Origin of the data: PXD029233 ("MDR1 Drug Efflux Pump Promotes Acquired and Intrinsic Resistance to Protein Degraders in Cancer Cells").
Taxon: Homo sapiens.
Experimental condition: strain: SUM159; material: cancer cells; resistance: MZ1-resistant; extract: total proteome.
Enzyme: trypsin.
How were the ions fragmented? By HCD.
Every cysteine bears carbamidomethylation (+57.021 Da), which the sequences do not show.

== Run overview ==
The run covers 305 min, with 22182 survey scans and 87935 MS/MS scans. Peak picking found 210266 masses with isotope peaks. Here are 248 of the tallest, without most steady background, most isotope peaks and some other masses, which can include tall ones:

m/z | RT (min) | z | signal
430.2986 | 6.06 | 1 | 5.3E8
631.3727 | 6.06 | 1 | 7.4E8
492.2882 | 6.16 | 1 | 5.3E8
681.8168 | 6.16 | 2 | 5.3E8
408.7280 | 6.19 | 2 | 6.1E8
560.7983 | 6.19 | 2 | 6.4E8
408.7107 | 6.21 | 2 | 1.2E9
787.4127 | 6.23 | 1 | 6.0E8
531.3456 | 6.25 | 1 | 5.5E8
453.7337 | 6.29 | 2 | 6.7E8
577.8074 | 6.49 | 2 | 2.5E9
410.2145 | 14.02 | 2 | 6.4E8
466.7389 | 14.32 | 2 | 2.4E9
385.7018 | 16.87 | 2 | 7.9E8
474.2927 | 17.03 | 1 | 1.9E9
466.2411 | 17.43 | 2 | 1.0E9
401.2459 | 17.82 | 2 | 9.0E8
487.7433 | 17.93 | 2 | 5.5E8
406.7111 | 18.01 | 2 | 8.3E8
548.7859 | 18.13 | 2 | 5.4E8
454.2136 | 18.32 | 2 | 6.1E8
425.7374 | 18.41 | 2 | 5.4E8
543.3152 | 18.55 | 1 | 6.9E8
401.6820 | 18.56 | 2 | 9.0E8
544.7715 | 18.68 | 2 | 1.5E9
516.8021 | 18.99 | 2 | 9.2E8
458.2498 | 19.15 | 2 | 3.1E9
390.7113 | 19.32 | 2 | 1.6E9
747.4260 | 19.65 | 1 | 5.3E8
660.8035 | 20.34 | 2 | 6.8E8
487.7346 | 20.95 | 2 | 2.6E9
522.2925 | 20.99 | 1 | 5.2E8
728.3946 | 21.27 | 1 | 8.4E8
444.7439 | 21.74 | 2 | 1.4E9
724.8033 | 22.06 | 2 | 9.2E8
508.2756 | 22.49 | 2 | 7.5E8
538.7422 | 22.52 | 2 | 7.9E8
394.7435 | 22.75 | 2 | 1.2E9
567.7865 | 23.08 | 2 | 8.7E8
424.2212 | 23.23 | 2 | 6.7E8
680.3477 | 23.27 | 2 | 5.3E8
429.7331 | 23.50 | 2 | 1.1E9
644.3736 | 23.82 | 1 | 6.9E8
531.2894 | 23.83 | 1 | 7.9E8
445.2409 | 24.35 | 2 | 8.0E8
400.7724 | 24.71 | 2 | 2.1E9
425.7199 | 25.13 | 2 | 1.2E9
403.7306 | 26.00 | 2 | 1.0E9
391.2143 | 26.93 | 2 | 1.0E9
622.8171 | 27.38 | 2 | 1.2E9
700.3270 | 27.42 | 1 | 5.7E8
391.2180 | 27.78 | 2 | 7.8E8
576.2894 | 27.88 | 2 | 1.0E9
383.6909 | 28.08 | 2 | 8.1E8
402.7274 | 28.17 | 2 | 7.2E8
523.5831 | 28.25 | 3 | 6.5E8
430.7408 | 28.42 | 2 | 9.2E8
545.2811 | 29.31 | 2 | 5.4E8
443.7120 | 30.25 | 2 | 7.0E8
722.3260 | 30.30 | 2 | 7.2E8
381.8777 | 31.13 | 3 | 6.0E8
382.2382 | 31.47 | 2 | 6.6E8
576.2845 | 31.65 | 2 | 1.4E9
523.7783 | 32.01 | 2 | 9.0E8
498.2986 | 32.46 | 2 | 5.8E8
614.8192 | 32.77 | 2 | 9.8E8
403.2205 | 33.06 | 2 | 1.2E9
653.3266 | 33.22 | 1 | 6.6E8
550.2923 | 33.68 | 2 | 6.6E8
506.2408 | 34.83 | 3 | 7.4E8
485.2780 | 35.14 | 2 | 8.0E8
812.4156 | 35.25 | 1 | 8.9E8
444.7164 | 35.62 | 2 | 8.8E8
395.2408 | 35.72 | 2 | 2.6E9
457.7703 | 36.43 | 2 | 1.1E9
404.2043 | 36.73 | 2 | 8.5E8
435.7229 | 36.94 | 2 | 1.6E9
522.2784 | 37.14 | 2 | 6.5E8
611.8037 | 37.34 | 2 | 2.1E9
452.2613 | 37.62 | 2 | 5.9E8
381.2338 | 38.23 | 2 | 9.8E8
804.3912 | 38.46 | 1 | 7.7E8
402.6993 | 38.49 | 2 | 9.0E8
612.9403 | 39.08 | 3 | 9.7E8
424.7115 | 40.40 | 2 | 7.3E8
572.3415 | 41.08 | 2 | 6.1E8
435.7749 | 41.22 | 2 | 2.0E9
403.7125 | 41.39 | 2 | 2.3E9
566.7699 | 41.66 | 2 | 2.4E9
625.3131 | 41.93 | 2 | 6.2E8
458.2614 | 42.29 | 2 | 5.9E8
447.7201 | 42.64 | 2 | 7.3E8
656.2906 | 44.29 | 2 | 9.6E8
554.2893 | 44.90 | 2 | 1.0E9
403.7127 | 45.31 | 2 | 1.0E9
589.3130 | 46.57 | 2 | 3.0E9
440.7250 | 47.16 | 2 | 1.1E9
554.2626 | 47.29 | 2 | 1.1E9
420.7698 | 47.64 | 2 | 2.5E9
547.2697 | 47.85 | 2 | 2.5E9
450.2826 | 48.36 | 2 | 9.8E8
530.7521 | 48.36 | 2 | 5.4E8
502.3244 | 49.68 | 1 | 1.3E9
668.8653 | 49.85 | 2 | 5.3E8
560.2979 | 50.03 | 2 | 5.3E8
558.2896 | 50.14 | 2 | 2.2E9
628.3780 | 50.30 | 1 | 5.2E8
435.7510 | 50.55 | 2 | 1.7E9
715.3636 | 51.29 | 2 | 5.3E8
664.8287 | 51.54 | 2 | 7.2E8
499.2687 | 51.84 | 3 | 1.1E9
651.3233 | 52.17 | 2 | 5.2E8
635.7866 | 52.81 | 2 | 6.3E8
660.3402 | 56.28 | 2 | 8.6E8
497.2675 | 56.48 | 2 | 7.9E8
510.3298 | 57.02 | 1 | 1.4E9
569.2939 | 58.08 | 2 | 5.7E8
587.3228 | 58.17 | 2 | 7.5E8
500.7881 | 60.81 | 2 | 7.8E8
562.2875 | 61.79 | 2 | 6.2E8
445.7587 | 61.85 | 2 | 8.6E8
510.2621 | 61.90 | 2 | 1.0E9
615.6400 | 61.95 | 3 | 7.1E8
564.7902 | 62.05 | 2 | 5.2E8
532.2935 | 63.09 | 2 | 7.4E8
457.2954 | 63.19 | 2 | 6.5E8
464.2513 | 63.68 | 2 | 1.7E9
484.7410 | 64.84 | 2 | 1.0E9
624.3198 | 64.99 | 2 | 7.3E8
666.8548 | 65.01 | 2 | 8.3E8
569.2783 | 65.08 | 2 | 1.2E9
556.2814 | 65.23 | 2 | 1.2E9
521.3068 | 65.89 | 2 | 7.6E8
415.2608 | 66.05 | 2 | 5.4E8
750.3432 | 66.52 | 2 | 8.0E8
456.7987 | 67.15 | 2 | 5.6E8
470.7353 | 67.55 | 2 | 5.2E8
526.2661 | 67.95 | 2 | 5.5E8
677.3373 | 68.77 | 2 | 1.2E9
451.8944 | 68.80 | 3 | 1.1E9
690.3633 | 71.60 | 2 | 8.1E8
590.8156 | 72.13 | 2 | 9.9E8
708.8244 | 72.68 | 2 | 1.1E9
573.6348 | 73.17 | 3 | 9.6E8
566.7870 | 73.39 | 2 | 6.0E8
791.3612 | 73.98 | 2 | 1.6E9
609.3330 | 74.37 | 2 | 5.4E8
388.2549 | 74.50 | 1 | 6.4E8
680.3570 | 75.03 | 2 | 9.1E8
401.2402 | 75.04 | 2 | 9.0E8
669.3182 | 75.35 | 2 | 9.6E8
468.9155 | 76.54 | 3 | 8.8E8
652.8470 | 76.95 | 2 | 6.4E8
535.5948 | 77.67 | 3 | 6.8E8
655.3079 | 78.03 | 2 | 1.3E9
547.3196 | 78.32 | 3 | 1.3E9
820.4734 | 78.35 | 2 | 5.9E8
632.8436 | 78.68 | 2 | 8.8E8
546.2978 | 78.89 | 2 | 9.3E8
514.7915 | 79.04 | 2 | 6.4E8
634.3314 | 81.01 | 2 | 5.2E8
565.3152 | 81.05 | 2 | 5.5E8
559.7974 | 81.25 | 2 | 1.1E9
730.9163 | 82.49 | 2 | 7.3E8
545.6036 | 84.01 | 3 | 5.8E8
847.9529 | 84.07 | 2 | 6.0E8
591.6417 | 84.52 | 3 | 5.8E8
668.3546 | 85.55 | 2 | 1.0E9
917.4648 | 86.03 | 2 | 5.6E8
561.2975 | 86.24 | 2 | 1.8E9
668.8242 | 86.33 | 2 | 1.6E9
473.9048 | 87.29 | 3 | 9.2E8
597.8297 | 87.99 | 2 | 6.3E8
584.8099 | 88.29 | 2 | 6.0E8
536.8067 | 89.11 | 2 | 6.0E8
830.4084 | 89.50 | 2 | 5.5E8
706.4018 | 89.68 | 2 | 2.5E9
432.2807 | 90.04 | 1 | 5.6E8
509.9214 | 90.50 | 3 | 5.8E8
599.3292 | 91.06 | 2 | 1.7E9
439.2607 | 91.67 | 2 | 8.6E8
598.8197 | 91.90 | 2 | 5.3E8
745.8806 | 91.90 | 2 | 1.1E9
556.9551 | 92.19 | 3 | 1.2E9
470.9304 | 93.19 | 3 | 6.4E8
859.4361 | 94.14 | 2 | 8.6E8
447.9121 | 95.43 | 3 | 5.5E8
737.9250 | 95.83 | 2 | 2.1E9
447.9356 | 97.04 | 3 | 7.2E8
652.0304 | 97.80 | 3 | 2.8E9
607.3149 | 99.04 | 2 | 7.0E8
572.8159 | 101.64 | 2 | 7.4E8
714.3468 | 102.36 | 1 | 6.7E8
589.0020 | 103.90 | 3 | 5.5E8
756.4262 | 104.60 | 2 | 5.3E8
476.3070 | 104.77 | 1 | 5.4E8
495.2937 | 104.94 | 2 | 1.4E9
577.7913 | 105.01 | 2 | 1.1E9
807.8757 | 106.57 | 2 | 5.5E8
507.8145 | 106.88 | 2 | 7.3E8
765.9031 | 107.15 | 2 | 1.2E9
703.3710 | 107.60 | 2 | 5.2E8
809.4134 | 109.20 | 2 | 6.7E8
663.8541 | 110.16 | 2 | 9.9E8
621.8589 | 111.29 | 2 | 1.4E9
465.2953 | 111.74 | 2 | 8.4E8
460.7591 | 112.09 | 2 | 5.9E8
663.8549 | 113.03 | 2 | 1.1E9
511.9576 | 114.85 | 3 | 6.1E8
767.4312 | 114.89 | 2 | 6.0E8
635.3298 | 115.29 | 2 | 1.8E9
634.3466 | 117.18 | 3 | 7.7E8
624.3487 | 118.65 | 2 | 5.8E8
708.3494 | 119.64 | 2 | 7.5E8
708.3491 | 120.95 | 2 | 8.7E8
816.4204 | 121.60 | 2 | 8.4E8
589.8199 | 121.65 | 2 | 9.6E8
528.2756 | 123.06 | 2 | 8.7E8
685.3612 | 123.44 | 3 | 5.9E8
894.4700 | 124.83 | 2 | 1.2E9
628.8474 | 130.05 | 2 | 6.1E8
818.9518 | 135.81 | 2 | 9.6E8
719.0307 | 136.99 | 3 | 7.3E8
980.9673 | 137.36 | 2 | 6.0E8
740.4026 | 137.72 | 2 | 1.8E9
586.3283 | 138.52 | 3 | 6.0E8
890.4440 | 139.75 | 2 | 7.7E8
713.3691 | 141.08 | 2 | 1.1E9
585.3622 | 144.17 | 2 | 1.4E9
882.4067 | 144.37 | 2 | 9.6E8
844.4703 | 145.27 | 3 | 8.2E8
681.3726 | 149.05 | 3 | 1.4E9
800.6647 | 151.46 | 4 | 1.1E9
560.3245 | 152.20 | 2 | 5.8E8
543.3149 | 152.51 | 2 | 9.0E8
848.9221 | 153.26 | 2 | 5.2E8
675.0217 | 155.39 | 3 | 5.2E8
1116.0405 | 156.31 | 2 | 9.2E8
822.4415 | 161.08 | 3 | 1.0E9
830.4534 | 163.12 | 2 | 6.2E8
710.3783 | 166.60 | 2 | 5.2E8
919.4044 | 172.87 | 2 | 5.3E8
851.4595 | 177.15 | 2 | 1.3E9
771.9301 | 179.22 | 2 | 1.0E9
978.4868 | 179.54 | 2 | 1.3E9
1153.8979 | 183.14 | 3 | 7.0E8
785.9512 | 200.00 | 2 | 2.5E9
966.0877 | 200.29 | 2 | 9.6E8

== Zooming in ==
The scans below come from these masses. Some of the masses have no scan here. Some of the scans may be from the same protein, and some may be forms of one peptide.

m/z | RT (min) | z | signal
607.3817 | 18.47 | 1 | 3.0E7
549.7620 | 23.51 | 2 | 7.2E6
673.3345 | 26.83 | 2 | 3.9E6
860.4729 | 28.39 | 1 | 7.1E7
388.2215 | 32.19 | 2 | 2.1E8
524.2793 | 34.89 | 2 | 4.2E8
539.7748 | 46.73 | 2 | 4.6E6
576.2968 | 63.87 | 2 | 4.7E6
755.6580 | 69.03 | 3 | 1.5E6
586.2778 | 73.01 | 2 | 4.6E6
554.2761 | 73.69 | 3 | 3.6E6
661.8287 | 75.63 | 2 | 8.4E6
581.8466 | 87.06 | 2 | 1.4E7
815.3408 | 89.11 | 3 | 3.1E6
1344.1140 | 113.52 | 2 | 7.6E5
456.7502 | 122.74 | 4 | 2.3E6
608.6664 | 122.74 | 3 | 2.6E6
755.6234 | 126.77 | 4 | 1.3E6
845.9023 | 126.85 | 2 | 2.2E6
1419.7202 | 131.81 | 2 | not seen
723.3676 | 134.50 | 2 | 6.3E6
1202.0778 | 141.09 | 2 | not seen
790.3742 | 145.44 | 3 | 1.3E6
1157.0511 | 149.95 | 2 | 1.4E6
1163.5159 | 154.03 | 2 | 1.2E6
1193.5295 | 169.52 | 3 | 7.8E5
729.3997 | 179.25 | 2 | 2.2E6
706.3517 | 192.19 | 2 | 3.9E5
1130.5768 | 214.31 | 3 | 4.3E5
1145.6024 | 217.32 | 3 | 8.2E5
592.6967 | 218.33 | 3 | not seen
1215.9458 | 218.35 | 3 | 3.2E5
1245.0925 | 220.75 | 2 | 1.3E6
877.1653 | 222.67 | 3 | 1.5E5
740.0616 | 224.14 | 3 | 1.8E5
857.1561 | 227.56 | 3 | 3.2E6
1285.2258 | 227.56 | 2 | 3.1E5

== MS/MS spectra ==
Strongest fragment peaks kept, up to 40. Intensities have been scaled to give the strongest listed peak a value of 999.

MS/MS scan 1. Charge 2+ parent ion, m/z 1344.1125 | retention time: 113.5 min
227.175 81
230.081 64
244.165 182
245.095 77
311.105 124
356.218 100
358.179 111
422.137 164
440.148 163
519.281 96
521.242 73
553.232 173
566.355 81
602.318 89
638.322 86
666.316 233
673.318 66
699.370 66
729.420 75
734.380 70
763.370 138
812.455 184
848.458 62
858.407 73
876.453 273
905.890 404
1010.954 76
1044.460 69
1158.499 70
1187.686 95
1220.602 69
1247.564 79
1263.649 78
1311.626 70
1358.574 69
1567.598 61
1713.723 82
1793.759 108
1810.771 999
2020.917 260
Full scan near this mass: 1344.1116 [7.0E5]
Assignment: LLEYM[Oxidation]PLPPEEAENGENAGNEEPK with an M+1 precursor
Confidence: 0.99
Other possibilities: nothing close
Protein: Apoptosis inhibitor 5 (API5, Q9BZZ5)
Interpreted peaks: y2 at 244.165, y6 at 673.318, y10 at 1044.460, y11 at 1158.499, y13 at 1358.574, y16 at 1713.723, y17 at 1810.771, y17 2+ at 905.890, y19 at 2020.917, y19 2+ at 1010.954, b2 at 227.175, b3 at 356.218, b4 at 519.281, b5 at 666.316, b6 at 763.370, b7 at 876.453, y17-NH3 at 1793.759, b5-CH4SO at 602.318, b6-CH4SO at 699.370, b7-CH4SO at 812.455, a5 at 638.322, a7 at 848.458, int M[Oxidation]P at 245.095, int YM[Oxidation] at 311.105, int M[Oxidation]PL at 358.179, int EYM[Oxidation]-H2O at 422.137, int EYM[Oxidation] at 440.148, int YM[Oxidation]PL at 521.242, int LEYM[Oxidation] at 553.232

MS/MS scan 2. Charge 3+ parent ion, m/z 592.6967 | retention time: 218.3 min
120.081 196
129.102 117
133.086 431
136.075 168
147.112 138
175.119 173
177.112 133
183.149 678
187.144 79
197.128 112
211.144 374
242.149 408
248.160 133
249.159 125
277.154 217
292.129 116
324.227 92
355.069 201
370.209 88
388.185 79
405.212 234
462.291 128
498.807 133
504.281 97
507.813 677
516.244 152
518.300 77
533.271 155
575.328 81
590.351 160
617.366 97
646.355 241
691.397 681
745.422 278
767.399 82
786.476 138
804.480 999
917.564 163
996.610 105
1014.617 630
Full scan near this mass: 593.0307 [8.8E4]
Assignment: not identified

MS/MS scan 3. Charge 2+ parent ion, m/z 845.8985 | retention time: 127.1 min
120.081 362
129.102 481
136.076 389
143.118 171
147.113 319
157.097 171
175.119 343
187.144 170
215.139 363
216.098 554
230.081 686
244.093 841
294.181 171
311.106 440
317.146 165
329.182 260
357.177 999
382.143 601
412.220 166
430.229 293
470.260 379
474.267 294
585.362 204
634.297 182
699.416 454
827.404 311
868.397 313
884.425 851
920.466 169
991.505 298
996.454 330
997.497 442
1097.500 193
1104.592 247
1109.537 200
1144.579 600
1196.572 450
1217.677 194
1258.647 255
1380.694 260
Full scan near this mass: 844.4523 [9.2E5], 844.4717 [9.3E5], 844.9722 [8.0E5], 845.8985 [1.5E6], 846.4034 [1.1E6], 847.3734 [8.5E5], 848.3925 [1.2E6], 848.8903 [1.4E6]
Assignment: YM[Oxidation]ALSLQSFCPTTR
Confidence: 0.99
Other possibilities: nothing close
Protein: AMP deaminase 2 (AMPD2, Q01433)
Interpreted peaks: y1 at 175.119, y4 at 474.267, y5 at 634.297, y7 at 868.397, y8 at 996.454, y9 at 1109.537, y10 at 1196.572, y12 at 1380.694, b2 at 311.106, b3 at 382.143, int SLQ at 329.182, imm(F) at 120.081, imm(Y) at 136.076

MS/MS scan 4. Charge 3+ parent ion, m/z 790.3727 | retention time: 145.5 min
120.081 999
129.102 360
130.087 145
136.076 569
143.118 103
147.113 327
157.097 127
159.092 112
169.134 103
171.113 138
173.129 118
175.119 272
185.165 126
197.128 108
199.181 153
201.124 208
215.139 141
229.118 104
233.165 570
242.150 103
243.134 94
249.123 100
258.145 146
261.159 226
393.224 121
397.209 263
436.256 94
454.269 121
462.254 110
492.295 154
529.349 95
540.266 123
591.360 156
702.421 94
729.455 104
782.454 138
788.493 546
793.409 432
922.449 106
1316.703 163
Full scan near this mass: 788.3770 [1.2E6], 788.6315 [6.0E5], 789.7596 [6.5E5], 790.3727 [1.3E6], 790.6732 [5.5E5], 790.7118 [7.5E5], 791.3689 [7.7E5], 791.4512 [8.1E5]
Assignment: [Carbamyl]-VIHVVTSEM[Oxidation]DNYEPGVYTEK
Confidence: 0.35
Other possibilities: nothing close
Protein: Catenin alpha-1 (CTNNA1, P35221), if the peptide is right
Interpreted peaks: y1 at 147.113, y4 at 540.266, y7 at 793.409, y7 2+ at 397.209, y8 at 922.449, b3 at 393.224, b4 at 492.295, b5 at 591.360, y1-H2O at 129.102, y1-NH3 at 130.087, y2-H2O at 258.145, imm(Y) at 136.076

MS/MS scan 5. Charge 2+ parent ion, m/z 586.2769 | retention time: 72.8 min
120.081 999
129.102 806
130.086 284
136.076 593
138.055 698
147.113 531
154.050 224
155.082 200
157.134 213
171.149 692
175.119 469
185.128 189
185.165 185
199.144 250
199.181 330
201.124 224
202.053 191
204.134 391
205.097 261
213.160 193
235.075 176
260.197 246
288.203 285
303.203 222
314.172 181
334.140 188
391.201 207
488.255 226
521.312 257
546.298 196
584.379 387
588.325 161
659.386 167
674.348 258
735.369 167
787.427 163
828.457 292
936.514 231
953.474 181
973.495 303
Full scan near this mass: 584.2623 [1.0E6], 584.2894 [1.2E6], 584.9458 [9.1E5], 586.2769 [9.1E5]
Assignment: AM[Oxidation]SDYWVVGK
Confidence: 0.90
Other possibilities: nothing close
Protein: Vacuolar fusion protein CCZ1 homolog (CCZ1, P86791)
Interpreted peaks: y1 at 147.113, y2 at 204.134, y3 at 303.203, y8 at 953.474, y1-H2O at 129.102, y1-NH3 at 130.086, b2-CH4SO at 155.082, imm(Y) at 136.076

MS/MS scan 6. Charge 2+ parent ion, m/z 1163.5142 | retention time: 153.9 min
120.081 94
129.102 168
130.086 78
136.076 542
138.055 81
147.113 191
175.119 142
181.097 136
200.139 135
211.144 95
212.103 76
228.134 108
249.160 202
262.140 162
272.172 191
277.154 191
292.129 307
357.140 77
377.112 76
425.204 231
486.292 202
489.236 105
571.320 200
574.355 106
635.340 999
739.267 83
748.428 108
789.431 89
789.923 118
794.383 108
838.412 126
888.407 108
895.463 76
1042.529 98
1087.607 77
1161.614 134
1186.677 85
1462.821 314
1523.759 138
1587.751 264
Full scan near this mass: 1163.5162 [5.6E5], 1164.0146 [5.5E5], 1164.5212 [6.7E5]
Assignment: YQTDCAPNNGYFM[Oxidation]IPLYDK
Confidence: 0.99
Other possibilities: nothing close
Protein: BOS complex subunit NOMO2 (NOMO2, Q5JPE7) (or a close relative)
Interpreted peaks: y1 at 147.113, y2 at 262.140, y3 at 425.204, y5 at 635.340, y6 at 748.428, y7 at 895.463, y8 at 1042.529, y13 at 1587.751, y13 2+ at 794.383, b2 at 292.129, b6 at 739.267, y1-H2O at 129.102, y1-NH3 at 130.086, y13-CH4SO at 1523.759, int IP at 211.144, int PN at 212.103, int LY-CO at 249.160, int LY at 277.154, int TDC at 377.112, int PLYD at 489.236, imm(F) at 120.081, imm(Y) at 136.076

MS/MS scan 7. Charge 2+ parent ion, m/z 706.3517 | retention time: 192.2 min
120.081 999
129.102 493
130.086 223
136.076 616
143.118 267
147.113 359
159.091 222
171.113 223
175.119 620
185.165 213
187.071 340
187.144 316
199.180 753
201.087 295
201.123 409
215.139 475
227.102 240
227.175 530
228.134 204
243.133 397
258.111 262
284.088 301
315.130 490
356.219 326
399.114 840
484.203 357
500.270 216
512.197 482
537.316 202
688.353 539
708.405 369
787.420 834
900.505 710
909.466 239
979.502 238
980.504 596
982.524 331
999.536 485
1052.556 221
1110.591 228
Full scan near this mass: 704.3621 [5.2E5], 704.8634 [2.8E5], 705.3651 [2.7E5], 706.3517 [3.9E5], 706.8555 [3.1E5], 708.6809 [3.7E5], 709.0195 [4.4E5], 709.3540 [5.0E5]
Assignment: AN[Ammonia-loss]DDIIVNWVNR
Confidence: 0.70
Other possibilities: nothing close
Protein: Plastin-3 (PLS3, P13797), if the peptide is right
Interpreted peaks: y1 at 175.119, y5 at 688.353, y6 at 787.420, y7 at 900.505, b3 at 284.088, b4 at 399.114, b5 at 512.197, a5 at 484.203, imm(W) at 159.091

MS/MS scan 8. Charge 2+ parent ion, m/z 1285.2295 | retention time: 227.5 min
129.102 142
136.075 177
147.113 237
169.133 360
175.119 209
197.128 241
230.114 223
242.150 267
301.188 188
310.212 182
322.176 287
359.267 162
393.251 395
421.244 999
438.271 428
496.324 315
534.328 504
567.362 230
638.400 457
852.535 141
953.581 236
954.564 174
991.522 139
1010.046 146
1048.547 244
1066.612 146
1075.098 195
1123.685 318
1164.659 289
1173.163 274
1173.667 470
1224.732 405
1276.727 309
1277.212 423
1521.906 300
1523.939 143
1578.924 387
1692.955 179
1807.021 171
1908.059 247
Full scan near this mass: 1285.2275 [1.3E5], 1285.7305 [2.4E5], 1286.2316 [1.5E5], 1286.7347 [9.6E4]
Assignment: [Gln->pyro-Glu]-QIPVLQTNNGPSLTGLTTIAAHLVK
Confidence: 0.99
Other possibilities: nothing close
Protein: Eukaryotic translation elongation factor 1 epsilon-1 (EEF1E1, O43324)
Interpreted peaks: y1 at 147.113, y3 at 359.267, y4 at 496.324, y5 at 567.362, y6 at 638.400, y8 at 852.535, y9 at 953.581, y11 at 1123.685, y12 at 1224.732, y15 at 1521.906, y16 at 1578.924, y17 at 1692.955, y18 at 1807.021, y19 at 1908.059, y21 2+ at 1075.098, y23 2+ at 1173.163, b3 at 322.176, b4 at 421.244, b5 at 534.328, b9 at 991.522, b10 at 1048.547, y1-H2O at 129.102, y20-NH3 2+ at 1010.046, y23-NH3 2+ at 1164.659, a2 at 197.128, a4 at 393.251, int QT at 230.114, int LQ at 242.150, int IPV at 310.212, int PVLQ at 438.271, y23 2+ iso1 at 1173.667

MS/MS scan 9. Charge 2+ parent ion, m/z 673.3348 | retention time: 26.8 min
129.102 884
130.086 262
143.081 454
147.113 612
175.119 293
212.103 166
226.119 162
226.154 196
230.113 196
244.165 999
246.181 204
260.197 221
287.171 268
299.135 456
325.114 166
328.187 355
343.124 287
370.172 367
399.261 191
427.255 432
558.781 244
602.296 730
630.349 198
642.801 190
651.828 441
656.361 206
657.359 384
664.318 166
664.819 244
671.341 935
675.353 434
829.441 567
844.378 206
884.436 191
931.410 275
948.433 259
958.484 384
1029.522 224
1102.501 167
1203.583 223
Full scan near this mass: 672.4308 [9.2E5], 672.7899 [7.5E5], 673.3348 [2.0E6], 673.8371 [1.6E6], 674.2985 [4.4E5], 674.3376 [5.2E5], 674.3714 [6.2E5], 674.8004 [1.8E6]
Assignment: [Carbamyl]-VSSAEGAAKEEPK
Confidence: 0.90
Other possibilities: nothing close
Protein: Non-histone chromosomal protein HMG-14 (HMGN1, P05114)
Interpreted peaks: y1 at 147.113, y2 at 244.165, y5 at 630.349, y8 at 829.441, y9 at 958.484, y10 at 1029.522, y11 2+ at 558.781, y12 at 1203.583, y12 2+ at 602.296, b1 at 143.081, b2 at 230.113, b11 at 1102.501, y1-H2O at 129.102, y1-NH3 at 130.086, y2-H2O at 226.154, b2-H2O at 212.103, b3-H2O at 299.135, b4-H2O at 370.172, parent-NH3 2+ at 664.819

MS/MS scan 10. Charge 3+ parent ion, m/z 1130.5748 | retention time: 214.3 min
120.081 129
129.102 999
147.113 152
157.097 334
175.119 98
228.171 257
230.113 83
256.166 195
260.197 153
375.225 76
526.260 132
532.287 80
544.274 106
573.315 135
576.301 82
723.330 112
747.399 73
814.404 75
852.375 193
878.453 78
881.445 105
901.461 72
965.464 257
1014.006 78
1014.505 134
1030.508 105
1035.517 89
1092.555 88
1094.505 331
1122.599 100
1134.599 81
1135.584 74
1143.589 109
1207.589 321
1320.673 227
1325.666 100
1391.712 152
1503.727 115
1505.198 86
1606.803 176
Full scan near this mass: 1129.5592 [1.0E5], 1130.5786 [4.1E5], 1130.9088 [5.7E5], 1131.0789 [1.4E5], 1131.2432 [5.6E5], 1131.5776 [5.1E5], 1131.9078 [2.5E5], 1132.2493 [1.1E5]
Assignment: [Carbamyl]-IVKPNGEKPDEFESGISQALLELEM[Oxidation]NSDLK
Confidence: 0.85
Other possibilities: nothing close
Protein: Small ribosomal subunit protein eS7 (RPS7, P62081)
Interpreted peaks: y1 at 147.113, y2 at 260.197, y3 at 375.225, y5 at 576.301, y6 at 723.330, y7 at 852.375, y8 at 965.464, y9 at 1094.505, y10 at 1207.589, y11 at 1320.673, y12 at 1391.712, y14 at 1606.803, y27 2+ at 1503.727, b1 at 157.097, b2 at 256.166, b19 2+ at 1035.517, y8-CH4SO at 901.461, y9-CH4SO at 1030.508, y10-CH4SO at 1143.589, b24-NH3 2+ at 1325.666, a1 at 129.102, a2 at 228.171, int PNGEK at 526.260, imm(F) at 120.081

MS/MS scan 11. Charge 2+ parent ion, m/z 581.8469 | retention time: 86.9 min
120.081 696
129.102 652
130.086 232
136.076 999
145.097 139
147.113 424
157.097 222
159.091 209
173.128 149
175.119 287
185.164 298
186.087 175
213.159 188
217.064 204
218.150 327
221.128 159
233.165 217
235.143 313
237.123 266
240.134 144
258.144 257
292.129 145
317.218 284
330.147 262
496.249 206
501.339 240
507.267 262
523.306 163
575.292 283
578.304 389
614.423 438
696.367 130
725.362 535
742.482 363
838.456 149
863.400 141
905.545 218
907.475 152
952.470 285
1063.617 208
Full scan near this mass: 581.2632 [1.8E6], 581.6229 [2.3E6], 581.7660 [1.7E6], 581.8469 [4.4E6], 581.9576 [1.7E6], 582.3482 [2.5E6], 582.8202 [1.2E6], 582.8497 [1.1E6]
Assignment: VGTYQLAIVAK
Confidence: 0.99
Other possibilities: nothing close
Protein: Methylthioribose-1-phosphate isomerase (MRI1, Q9BV20)
Interpreted peaks: y1 at 147.113, y2 at 218.150, y3 at 317.218, y5 at 501.339, y6 at 614.423, y7 at 742.482, y8 at 905.545, y10 at 1063.617, b2 at 157.097, b3 at 258.144, y1-NH3 at 130.086, y10-H2O 2+ at 523.306, b3-H2O at 240.134, a2 at 129.102, int IV-CO at 185.164, int IV at 213.159, int YQ at 292.129, imm(Y) at 136.076

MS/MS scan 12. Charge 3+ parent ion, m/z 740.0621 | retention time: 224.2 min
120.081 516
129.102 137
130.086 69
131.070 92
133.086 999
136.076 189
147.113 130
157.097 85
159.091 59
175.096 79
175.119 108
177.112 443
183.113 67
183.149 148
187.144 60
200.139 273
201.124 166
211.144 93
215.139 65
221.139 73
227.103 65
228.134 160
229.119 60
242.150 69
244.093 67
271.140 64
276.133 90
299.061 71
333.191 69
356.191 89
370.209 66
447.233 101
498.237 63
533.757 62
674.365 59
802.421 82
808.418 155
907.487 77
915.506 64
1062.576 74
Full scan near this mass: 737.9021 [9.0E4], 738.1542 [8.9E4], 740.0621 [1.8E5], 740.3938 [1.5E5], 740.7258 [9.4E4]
Assignment: NIQVSPEIFQFLQQVNWK
Confidence: 0.99
Other possibilities: nothing close
Protein: Protein mono-ADP-ribosyltransferase PARP14 (PARP14, Q460N5)
Interpreted peaks: y1 at 147.113, y2 at 333.191, y3 at 447.233, y5 at 674.365, y6 at 802.421, y7 at 915.506, y8 at 1062.576, b2 at 228.134, b3 at 356.191, y1-H2O at 129.102, y1-NH3 at 130.086, a2 at 200.139, int LQQ at 370.209, imm(F) at 120.081, imm(W) at 159.091

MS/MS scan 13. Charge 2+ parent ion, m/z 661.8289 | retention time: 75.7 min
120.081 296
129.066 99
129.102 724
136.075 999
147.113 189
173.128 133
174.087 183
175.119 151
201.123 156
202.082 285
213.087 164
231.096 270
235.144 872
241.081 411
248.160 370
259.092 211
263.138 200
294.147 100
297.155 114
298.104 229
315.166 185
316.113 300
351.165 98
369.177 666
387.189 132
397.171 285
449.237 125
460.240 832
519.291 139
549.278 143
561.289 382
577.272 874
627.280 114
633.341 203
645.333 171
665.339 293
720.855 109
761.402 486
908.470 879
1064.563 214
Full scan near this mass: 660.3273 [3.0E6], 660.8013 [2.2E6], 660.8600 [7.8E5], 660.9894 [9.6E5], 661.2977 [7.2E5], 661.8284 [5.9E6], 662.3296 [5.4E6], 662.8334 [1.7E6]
Assignment: EEGVFTVTPDTK
Confidence: 0.99
Other possibilities: nothing close
Protein: CUB domain-containing protein 1 (CDCP1, Q9H5V8)
Interpreted peaks: y1 at 147.113, y2 at 248.160, y4 at 460.240, y5 at 561.289, y7 at 761.402, y8 at 908.470, y10 at 1064.563, b2 at 259.092, b3 at 316.113, y1-H2O at 129.102, b2-H2O at 241.081, b3-H2O at 298.104, b4-H2O at 397.171, a2 at 231.096, int TV-CO at 173.128, int TV at 201.123, int PD at 213.087, int FTVT at 449.237, imm(F) at 120.081

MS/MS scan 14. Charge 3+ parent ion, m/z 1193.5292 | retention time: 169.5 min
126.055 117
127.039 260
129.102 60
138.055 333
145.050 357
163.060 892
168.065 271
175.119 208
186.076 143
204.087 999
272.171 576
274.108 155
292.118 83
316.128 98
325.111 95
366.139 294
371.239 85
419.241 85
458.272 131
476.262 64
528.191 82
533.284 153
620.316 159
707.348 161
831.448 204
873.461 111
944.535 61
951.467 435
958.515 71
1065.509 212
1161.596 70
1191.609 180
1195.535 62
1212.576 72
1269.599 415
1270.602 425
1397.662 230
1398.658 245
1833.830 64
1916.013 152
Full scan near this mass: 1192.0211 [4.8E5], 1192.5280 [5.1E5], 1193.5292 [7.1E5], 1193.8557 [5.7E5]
Assignment: unassigned

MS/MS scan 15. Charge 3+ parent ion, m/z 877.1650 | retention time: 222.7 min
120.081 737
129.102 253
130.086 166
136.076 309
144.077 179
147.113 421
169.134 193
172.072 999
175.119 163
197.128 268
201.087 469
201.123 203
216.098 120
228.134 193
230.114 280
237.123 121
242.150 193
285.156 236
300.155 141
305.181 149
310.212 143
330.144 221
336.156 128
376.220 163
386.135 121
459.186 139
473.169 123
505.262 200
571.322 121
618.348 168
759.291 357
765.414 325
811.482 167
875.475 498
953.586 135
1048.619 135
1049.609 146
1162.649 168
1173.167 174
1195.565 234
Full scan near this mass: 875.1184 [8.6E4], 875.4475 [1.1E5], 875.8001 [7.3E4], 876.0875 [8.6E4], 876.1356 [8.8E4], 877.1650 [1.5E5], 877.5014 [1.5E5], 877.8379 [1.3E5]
Assignment: [Carbamyl]-QIPVLQTNNGPSLTGLTTIAAHLVK
Confidence: 0.35
Other possibilities: nothing close
Protein: Eukaryotic translation elongation factor 1 epsilon-1 (EEF1E1, O43324), if the peptide is right
Interpreted peaks: y1 at 147.113, y9 at 953.586, y23 2+ at 1173.167, b1 at 172.072, b2 at 285.156, y1-H2O at 129.102, y1-NH3 at 130.086, a1 at 144.077, int IPV at 310.212

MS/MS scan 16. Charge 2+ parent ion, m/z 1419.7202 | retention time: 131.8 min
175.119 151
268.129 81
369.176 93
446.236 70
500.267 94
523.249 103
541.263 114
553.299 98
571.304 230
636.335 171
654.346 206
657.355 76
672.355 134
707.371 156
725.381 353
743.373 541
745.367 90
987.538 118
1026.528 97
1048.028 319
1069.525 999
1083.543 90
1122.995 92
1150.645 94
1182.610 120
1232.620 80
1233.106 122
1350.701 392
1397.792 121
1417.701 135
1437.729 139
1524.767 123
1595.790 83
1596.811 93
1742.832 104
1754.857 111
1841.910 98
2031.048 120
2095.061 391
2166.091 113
Assignment: TAPTSTIAPGVVM[Oxidation]ASSPALPTQPAEEAAR with an M+1 precursor
Confidence: 0.90
Other possibilities: nothing close
Protein: Cyclic AMP-responsive element-binding protein 1 (CREB1, P16220)
Interpreted peaks: y1 at 175.119, y4 at 446.236, y7 at 743.373, y10 at 1069.525, y11 at 1182.610, y13 at 1350.701, y14 at 1437.729, y15 at 1524.767, y16 at 1595.790, y17 at 1742.832, y18 at 1841.910, y21 2+ at 1048.028, y22 at 2166.091, y22 2+ at 1083.543, b7 at 672.355, b22 at 2095.061, y21-CH4SO at 2031.048, b6-H2O at 541.263, b7-H2O at 654.346, b8-H2O at 725.381, int PTSTIA at 571.304

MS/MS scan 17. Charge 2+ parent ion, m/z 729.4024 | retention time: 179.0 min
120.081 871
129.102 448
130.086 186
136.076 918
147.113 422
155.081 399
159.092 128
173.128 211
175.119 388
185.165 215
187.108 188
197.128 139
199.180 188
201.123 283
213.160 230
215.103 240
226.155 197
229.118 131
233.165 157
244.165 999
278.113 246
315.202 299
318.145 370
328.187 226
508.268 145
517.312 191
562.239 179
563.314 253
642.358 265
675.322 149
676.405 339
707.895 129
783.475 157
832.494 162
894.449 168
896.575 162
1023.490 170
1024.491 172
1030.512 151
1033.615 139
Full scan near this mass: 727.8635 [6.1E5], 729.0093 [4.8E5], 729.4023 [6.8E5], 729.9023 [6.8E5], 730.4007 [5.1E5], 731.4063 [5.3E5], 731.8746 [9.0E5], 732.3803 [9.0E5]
Assignment: [Carbamyl]-AYFHLLNQIAPK
Confidence: 0.85
Other possibilities: nothing close
Protein: Plastin-3 (PLS3, P13797) (or a close relative)
Interpreted peaks: y1 at 147.113, y2 at 244.165, y3 at 315.202, y7 at 783.475, y9 at 1033.615, y9 2+ at 517.312, b2 at 278.113, b4 at 562.239, b5 at 675.322, b8 at 1030.512, y1-H2O at 129.102, y1-NH3 at 130.086, y2-H2O at 226.155, imm(F) at 120.081, imm(Y) at 136.076

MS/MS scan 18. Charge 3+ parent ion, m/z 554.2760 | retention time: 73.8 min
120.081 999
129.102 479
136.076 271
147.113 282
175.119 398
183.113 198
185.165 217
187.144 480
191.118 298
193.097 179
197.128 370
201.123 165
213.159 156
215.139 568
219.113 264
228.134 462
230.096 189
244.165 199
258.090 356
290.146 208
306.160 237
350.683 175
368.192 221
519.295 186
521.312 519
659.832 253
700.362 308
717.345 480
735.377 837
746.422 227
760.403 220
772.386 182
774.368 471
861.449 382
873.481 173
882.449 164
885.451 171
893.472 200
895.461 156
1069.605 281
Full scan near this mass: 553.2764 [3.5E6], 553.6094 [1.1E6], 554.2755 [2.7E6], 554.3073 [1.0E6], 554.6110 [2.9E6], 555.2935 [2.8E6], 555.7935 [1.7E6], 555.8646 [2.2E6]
Assignment: LNDAERELSEISER
Confidence: 0.90
Other possibilities: nothing close
Protein: Kanadaptin (SLC4A1AP, Q9BWU0)
Interpreted peaks: y1 at 175.119, y11 2+ at 659.832, y12 2+ at 717.345, y13 2+ at 774.368, b2 at 228.134

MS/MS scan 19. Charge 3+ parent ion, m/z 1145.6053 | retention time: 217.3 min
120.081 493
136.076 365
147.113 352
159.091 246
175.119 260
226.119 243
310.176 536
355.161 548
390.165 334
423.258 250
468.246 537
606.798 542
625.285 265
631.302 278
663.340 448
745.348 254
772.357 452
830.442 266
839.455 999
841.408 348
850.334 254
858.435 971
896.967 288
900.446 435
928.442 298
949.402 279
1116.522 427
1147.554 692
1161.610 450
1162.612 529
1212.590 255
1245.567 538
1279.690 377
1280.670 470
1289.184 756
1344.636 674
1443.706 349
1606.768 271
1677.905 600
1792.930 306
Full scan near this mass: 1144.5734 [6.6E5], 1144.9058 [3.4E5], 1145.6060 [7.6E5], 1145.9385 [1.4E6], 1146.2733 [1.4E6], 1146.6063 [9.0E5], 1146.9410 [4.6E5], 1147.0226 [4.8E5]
Assignment: YPELQNLPQELFAVDPTTVSQGLKDEVLYK
Confidence: 0.90
Other possibilities: nothing close
Protein: Dual specificity protein phosphatase 12 (DUSP12, Q9UNI6)
Interpreted peaks: y1 at 147.113, y2 at 310.176, y3 at 423.258, y11 at 1279.690, y15 at 1677.905, y15 2+ at 839.455, y16 at 1792.930, y16 2+ at 896.967, y23 2+ at 1289.184, b3 at 390.165, b5 at 631.302, b6 at 745.348, b7 at 858.435, b10 at 1212.590, y15-H2O 2+ at 830.442, y23-NH3 2+ at 1280.670, b7-NH3 at 841.408, int PQ at 226.119, int PQE at 355.161, int PELQ at 468.246, imm(F) at 120.081, imm(Y) at 136.076

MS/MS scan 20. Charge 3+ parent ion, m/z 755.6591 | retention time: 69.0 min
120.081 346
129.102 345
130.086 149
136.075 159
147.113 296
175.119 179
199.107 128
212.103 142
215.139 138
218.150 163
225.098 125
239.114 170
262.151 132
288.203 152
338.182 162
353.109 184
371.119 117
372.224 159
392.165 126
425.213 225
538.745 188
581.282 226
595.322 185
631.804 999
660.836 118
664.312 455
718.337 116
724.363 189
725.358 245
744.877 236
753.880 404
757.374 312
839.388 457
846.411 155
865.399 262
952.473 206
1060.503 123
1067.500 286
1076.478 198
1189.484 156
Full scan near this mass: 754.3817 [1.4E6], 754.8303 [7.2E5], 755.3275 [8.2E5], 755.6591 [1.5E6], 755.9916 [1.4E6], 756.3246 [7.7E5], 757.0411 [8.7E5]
Assignment: HSIPSEM[Oxidation]EFDPNSNPPCYK
Confidence: 0.90
Other possibilities: nothing close
Protein: DNA-directed RNA polymerase II subunit RPB7 (POLR2G, P62487)
Interpreted peaks: y1 at 147.113, y5 at 664.312, y9 at 1076.478, y9 2+ at 538.745, b2 at 225.098, b3 at 338.182, b10 at 1189.484, y1-H2O at 129.102, y1-NH3 at 130.086, imm(F) at 120.081, imm(Y) at 136.075

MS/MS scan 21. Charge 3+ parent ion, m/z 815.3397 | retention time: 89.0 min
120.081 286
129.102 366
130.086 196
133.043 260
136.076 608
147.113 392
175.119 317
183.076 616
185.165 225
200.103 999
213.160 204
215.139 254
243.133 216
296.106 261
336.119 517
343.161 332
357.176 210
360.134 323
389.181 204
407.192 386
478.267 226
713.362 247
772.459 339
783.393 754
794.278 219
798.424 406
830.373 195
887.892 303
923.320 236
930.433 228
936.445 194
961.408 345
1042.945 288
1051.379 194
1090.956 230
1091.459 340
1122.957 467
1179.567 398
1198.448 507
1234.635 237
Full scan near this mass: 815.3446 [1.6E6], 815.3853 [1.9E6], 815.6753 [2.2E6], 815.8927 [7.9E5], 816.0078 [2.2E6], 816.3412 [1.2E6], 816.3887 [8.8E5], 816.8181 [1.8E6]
Assignment: AQCYM[Oxidation]DTEQYEEAVRDYEK
Confidence: 0.90
Other possibilities: nothing close
Protein: DnaJ homolog subfamily C member 7 (DNAJC7, Q99615)
Interpreted peaks: y1 at 147.113, y13 2+ at 830.373, y14 2+ at 887.892, y15 2+ at 961.408, y16 2+ at 1042.945, y17 2+ at 1122.957, b2 at 200.103, b3 at 360.134, y1-H2O at 129.102, y1-NH3 at 130.086, y17-CH4SO 2+ at 1090.956, b2-NH3 at 183.076, imm(C(cam)) at 133.043, imm(Y) at 136.076, y17-CH4SO 2+ iso1 at 1091.459

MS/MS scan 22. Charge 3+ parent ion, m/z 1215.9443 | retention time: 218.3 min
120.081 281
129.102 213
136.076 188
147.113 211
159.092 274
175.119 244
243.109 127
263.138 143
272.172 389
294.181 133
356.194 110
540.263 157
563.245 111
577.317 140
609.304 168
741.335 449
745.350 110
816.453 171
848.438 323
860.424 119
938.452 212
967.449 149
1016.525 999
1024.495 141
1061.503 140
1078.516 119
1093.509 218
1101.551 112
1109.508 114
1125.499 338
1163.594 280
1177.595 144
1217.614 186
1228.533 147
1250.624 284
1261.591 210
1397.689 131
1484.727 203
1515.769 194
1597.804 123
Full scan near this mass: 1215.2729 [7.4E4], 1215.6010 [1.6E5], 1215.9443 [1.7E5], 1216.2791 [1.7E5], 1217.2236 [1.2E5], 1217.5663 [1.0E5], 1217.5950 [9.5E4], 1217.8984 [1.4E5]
Assignment: KLSGTESISENDPFWNQLLSFSFPAPTSSSELK with an M+2 precursor
Confidence: 0.85
Other possibilities: nothing close
Protein: Dymeclin (DYM, Q7RTS9)
Interpreted peaks: y1 at 147.113, y8 at 848.438, y10 at 1016.525, y11 at 1163.594, y12 at 1250.624, y13 at 1397.689, y14 at 1484.727, y15 at 1597.804, b8 at 816.453, b12 at 1261.591, b17 2+ at 967.449, y1-H2O at 129.102, int NQ at 243.109, int NQL at 356.194, imm(F) at 120.081, imm(W) at 159.092

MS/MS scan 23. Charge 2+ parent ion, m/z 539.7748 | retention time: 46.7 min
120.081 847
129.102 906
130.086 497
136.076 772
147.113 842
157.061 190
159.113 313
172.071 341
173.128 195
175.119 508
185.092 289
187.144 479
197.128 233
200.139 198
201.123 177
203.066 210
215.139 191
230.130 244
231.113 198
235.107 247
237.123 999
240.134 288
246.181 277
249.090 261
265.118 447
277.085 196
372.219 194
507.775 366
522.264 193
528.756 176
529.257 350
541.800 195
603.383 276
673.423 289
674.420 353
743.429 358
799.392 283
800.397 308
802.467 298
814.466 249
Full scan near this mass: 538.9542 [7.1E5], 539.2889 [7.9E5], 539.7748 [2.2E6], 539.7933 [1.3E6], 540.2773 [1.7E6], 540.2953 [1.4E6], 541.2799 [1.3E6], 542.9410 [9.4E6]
Assignment: M[Oxidation]EESLNIVK
Confidence: 0.99
Other possibilities: nothing close
Protein: Vacuolar fusion protein CCZ1 homolog (CCZ1, P86791)
Interpreted peaks: y1 at 147.113, y2 at 246.181, y6 at 673.423, y7 at 802.467, b2 at 277.085, y1-H2O at 129.102, y1-NH3 at 130.086, a2 at 249.090, parent-CH4SO 2+ at 507.775

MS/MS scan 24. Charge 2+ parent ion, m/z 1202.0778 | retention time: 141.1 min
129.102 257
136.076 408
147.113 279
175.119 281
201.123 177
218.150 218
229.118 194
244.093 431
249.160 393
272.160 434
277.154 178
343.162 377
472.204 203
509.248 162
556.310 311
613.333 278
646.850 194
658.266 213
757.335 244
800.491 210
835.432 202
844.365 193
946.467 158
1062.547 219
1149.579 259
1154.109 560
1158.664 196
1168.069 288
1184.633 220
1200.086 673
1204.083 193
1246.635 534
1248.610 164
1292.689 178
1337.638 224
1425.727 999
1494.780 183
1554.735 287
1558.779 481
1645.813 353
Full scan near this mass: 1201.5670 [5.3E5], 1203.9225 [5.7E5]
Assignment: NEVEEGVSPSQPSM[Oxidation]DGILDAIAK with an M+1 precursor
Confidence: 0.99
Other possibilities: nothing close
Protein: Exocyst complex component 3 (EXOC3, O60645)
Interpreted peaks: y1 at 147.113, y2 at 218.150, y8 at 800.491, y10 at 1062.547, y11 at 1149.579, y12 at 1246.635, y15 at 1558.779, y16 at 1645.813, b2 at 244.093, b3 at 343.162, b4 at 472.204, b6 at 658.266, b7 at 757.335, b8 at 844.365, y1-H2O at 129.102, y2-NH3 at 201.123, y15-CH4SO at 1494.780

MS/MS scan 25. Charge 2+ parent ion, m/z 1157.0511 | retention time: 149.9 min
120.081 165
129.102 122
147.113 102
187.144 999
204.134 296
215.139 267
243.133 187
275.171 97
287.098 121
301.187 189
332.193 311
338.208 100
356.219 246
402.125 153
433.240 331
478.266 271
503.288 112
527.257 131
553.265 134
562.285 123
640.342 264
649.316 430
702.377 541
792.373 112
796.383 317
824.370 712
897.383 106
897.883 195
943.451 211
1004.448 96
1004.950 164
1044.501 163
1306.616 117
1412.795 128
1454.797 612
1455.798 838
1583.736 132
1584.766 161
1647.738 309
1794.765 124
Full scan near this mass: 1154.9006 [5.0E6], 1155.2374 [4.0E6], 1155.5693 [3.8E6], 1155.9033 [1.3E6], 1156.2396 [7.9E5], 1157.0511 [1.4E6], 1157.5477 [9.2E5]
Assignment: ELLFYPPSM[Oxidation]EAVVSGESCPGK
Confidence: 0.90
Other possibilities: nothing close
Protein: BOS complex subunit NOMO2 (NOMO2, Q5JPE7) (or a close relative)
Interpreted peaks: y1 at 147.113, y2 at 204.134, y3 at 301.187, y16 at 1647.738, y16 2+ at 824.370, b2 at 243.133, b3 at 356.219, b4 at 503.288, y1-H2O at 129.102, y16-CH4SO at 1583.736, y16-CH4SO 2+ at 792.373, y17-NH3 2+ at 897.383, b3-H2O at 338.208, a2 at 215.139, imm(F) at 120.081, y17-NH3 2+ iso1 at 897.883

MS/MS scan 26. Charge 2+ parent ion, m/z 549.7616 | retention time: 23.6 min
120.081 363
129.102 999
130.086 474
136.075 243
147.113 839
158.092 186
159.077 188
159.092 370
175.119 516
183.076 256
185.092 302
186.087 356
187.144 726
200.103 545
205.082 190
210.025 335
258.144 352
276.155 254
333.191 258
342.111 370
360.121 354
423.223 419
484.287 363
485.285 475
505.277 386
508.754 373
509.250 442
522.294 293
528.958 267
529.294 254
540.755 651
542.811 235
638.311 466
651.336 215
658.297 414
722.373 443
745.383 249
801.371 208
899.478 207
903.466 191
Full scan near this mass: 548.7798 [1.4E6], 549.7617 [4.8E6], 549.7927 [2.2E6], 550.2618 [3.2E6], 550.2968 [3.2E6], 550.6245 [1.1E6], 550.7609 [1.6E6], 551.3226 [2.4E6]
Assignment: QTM[Oxidation]AEVFEK
Confidence: 0.99
Other possibilities: nothing close
Protein: Translocation protein SEC63 homolog (SEC63, Q9UGP8)
Interpreted peaks: y1 at 147.113, y2 at 276.155, y3 at 423.223, y4 at 522.294, y5 at 651.336, y6 at 722.373, y1-H2O at 129.102, y1-NH3 at 130.086, y2-H2O at 258.144, b3-NH3 at 360.121, parent-H2O 2+ at 540.755, imm(F) at 120.081

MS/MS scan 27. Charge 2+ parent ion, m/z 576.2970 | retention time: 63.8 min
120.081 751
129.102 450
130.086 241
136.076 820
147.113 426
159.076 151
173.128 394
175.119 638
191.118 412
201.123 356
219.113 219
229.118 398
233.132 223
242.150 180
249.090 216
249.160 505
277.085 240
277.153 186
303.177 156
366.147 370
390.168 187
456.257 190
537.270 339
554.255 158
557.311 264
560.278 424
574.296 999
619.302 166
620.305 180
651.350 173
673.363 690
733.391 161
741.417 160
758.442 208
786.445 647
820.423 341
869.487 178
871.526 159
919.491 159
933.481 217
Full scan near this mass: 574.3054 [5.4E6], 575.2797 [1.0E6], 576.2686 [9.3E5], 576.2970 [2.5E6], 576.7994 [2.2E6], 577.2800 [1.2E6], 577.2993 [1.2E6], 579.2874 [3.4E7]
Assignment: AFM[Oxidation]IIQEQR
Confidence: 0.99
Other possibilities: nothing close
Protein: CUB domain-containing protein 1 (CDCP1, Q9H5V8)
Interpreted peaks: y1 at 175.119, y2 at 303.177, y4 at 560.278, y5 at 673.363, y6 at 786.445, y7 at 933.481, b2 at 219.113, b3 at 366.147, y7-CH4SO at 869.487, a2 at 191.118, int IQ at 242.150, imm(F) at 120.081

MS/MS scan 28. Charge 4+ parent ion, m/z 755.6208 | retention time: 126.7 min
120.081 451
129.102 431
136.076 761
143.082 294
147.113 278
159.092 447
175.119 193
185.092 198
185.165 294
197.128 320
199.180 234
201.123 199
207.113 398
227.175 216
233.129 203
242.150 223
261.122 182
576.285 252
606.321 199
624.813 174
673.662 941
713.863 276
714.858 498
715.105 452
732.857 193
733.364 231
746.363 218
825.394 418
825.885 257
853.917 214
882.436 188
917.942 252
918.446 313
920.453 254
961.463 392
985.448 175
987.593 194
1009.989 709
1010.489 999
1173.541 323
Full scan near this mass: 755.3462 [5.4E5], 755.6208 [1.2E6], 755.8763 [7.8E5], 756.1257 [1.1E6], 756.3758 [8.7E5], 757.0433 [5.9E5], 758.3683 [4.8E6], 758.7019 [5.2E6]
Assignment: YPALTKPENQDIDW[Oxidation]TLLEGETREER
Confidence: 0.30
Other possibilities: nothing close
Protein: Plastin-3 (PLS3, P13797), if the peptide is right
Interpreted peaks: y1 at 175.119, y13 2+ at 825.394, y19 2+ at 1173.541, y23 3+ at 920.453, y24 4+ at 714.858, b2 at 261.122, a2 at 233.129, imm(Y) at 136.076, imm(W) at 159.092, y24 4+ iso1 at 715.105

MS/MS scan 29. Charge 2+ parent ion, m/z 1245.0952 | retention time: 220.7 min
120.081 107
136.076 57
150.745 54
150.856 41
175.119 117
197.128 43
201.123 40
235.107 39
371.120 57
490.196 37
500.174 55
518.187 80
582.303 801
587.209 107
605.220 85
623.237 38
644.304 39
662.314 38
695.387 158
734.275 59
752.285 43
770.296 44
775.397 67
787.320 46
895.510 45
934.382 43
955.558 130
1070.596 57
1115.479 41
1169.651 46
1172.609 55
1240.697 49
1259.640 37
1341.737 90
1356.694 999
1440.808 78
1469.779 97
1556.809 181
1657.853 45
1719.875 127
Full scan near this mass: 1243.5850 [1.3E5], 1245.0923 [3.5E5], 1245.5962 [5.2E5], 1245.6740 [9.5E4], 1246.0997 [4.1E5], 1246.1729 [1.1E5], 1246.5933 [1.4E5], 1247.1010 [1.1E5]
Assignment: EDGSFSFYSLPSGGYTVIPFYR
Confidence: 0.99
Other possibilities: nothing close
Protein: BOS complex subunit NOMO2 (NOMO2, Q5JPE7) (or a close relative)
Interpreted peaks: y1 at 175.119, y4 at 582.303, y5 at 695.387, y7 at 895.510, y10 at 1172.609, y11 at 1259.640, y12 at 1356.694, y13 at 1469.779, y14 at 1556.809, y15 at 1719.875, b7 at 770.296, b4-H2O at 371.120, b5-H2O at 518.187, b6-H2O at 605.220, b7-H2O at 752.285, int SL at 201.123, int SF at 235.107, imm(F) at 120.081, imm(Y) at 136.076

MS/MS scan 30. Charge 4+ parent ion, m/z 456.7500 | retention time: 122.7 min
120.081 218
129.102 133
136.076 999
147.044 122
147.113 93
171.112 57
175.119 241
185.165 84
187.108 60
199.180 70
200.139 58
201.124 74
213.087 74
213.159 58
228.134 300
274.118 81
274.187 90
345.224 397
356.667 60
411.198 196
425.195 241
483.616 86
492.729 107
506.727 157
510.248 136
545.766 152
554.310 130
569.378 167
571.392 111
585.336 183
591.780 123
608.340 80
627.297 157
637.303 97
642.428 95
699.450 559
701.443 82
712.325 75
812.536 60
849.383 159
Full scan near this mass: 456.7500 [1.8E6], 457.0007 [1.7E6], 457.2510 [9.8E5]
Assignment: YPDIRDDHIGALLAVR
Confidence: 0.99
Other possibilities: nothing close
Protein: Exocyst complex component 3 (EXOC3, O60645)
Interpreted peaks: y1 at 175.119, y2 at 274.187, y3 at 345.224, y5 at 571.392, y6 at 642.428, y7 at 699.450, y8 at 812.536, y13 3+ at 483.616, y15 3+ at 554.310, b8 2+ at 506.727, b10 2+ at 591.780, b11 2+ at 627.297, int IG at 171.112, int PD at 213.087, int PDIRDD at 712.325, imm(Y) at 136.076

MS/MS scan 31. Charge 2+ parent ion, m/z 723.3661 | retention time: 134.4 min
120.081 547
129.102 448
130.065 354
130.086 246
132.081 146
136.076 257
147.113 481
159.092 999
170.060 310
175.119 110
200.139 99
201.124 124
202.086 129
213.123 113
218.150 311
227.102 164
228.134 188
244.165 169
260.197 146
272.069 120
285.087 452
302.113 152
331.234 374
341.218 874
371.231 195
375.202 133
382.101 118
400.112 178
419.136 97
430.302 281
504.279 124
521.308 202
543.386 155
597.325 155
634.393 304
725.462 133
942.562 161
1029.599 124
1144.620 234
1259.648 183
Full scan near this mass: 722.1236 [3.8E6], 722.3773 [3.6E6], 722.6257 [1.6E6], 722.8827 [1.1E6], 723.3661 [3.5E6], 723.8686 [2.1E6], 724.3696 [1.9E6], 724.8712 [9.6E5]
Assignment: WDDSGNDIIVLAK
Confidence: 0.99
Other possibilities: nothing close
Protein: Catenin alpha-1 (CTNNA1, P35221) (or a close relative)
Interpreted peaks: y1 at 147.113, y2 at 218.150, y3 at 331.234, y4 at 430.302, y5 at 543.386, y9 at 942.562, y10 at 1029.599, y11 at 1144.620, y12 at 1259.648, b2 at 302.113, y1-H2O at 129.102, y1-NH3 at 130.086, y2-H2O at 200.139, y2-NH3 at 201.124, imm(W) at 159.092

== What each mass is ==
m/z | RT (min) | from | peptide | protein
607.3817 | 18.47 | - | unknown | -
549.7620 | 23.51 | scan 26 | QTM[Oxidation]AEVFEK | SEC63
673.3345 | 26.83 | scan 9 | [Carbamyl]-VSSAEGAAKEEPK | HMGN1
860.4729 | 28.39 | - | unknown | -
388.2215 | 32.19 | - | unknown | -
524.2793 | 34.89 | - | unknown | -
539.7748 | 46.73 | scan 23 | M[Oxidation]EESLNIVK | CCZ1
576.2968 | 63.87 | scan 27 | AFM[Oxidation]IIQEQR | CDCP1
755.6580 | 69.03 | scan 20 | HSIPSEM[Oxidation]EFDPNSNPPCYK | POLR2G
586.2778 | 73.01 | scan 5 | AM[Oxidation]SDYWVVGK | CCZ1
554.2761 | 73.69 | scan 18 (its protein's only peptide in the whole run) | LNDAERELSEISER | SLC4A1AP (rests on one peptide)
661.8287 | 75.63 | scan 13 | EEGVFTVTPDTK | CDCP1
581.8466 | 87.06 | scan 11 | VGTYQLAIVAK | MRI1
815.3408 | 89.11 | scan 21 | AQCYM[Oxidation]DTEQYEEAVRDYEK | DNAJC7
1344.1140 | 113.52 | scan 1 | LLEYM[Oxidation]PLPPEEAENGENAGNEEPK with an M+1 precursor | API5
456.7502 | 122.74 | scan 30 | YPDIRDDHIGALLAVR | EXOC3
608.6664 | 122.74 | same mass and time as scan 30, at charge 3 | YPDIRDDHIGALLAVR | EXOC3
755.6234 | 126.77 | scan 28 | YPALTKPENQDIDW[Oxidation]TLLEGETREER (only a guess) | PLS3, if the peptide is right
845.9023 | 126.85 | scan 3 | YM[Oxidation]ALSLQSFCPTTR | AMPD2
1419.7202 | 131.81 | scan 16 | TAPTSTIAPGVVM[Oxidation]ASSPALPTQPAEEAAR with an M+1 precursor | CREB1
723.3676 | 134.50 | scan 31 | WDDSGNDIIVLAK | CTNNA1 (or a close relative)
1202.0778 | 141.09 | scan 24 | NEVEEGVSPSQPSM[Oxidation]DGILDAIAK with an M+1 precursor | EXOC3
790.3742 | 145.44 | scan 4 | [Carbamyl]-VIHVVTSEM[Oxidation]DNYEPGVYTEK (only a guess) | CTNNA1, if the peptide is right
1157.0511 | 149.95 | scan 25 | ELLFYPPSM[Oxidation]EAVVSGESCPGK | NOMO2 (or a close relative)
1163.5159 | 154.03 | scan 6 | YQTDCAPNNGYFM[Oxidation]IPLYDK | NOMO2 (or a close relative)
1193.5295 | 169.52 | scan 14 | unknown | -
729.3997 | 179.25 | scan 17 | [Carbamyl]-AYFHLLNQIAPK | PLS3 (or a close relative)
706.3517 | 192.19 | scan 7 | AN[Ammonia-loss]DDIIVNWVNR (uncertain) | PLS3, if the peptide is right
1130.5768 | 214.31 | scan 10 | [Carbamyl]-IVKPNGEKPDEFESGISQALLELEM[Oxidation]NSDLK | RPS7
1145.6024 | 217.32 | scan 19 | YPELQNLPQELFAVDPTTVSQGLKDEVLYK | DUSP12
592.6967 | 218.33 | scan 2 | unknown | -
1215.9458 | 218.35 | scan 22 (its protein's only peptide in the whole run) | KLSGTESISENDPFWNQLLSFSFPAPTSSSELK with an M+2 precursor | DYM (rests on one peptide)
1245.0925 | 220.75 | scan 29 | EDGSFSFYSLPSGGYTVIPFYR | NOMO2 (or a close relative)
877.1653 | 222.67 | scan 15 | [Carbamyl]-QIPVLQTNNGPSLTGLTTIAAHLVK (only a guess) | EEF1E1, if the peptide is right
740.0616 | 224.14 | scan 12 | NIQVSPEIFQFLQQVNWK | PARP14
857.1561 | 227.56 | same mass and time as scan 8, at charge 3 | [Gln->pyro-Glu]-QIPVLQTNNGPSLTGLTTIAAHLVK | EEF1E1
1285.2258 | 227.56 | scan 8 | [Gln->pyro-Glu]-QIPVLQTNNGPSLTGLTTIAAHLVK | EEF1E1

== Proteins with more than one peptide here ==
- Scans 5 and 23: 2 peptides of Vacuolar fusion protein CCZ1 homolog (CCZ1, P86791). These scans cover residues 213-221 and 433-442 of its 482 residues.
- Scans 6, 25 and 29: 3 peptides of BOS complex subunit NOMO2 (NOMO2, Q5JPE7). These scans cover residues 67-85, 275-296 and 771-791 of its 1267 residues. Each could also come from a close relative.
- Scans 13 and 27: 2 peptides of CUB domain-containing protein 1 (CDCP1, Q9H5V8). These scans cover residues 543-554 and 604-612 of its 836 residues.
- Scans 24 and 30: 2 peptides of Exocyst complex component 3 (EXOC3, O60645). These scans cover residues 514-536 and 685-700 of its 745 residues.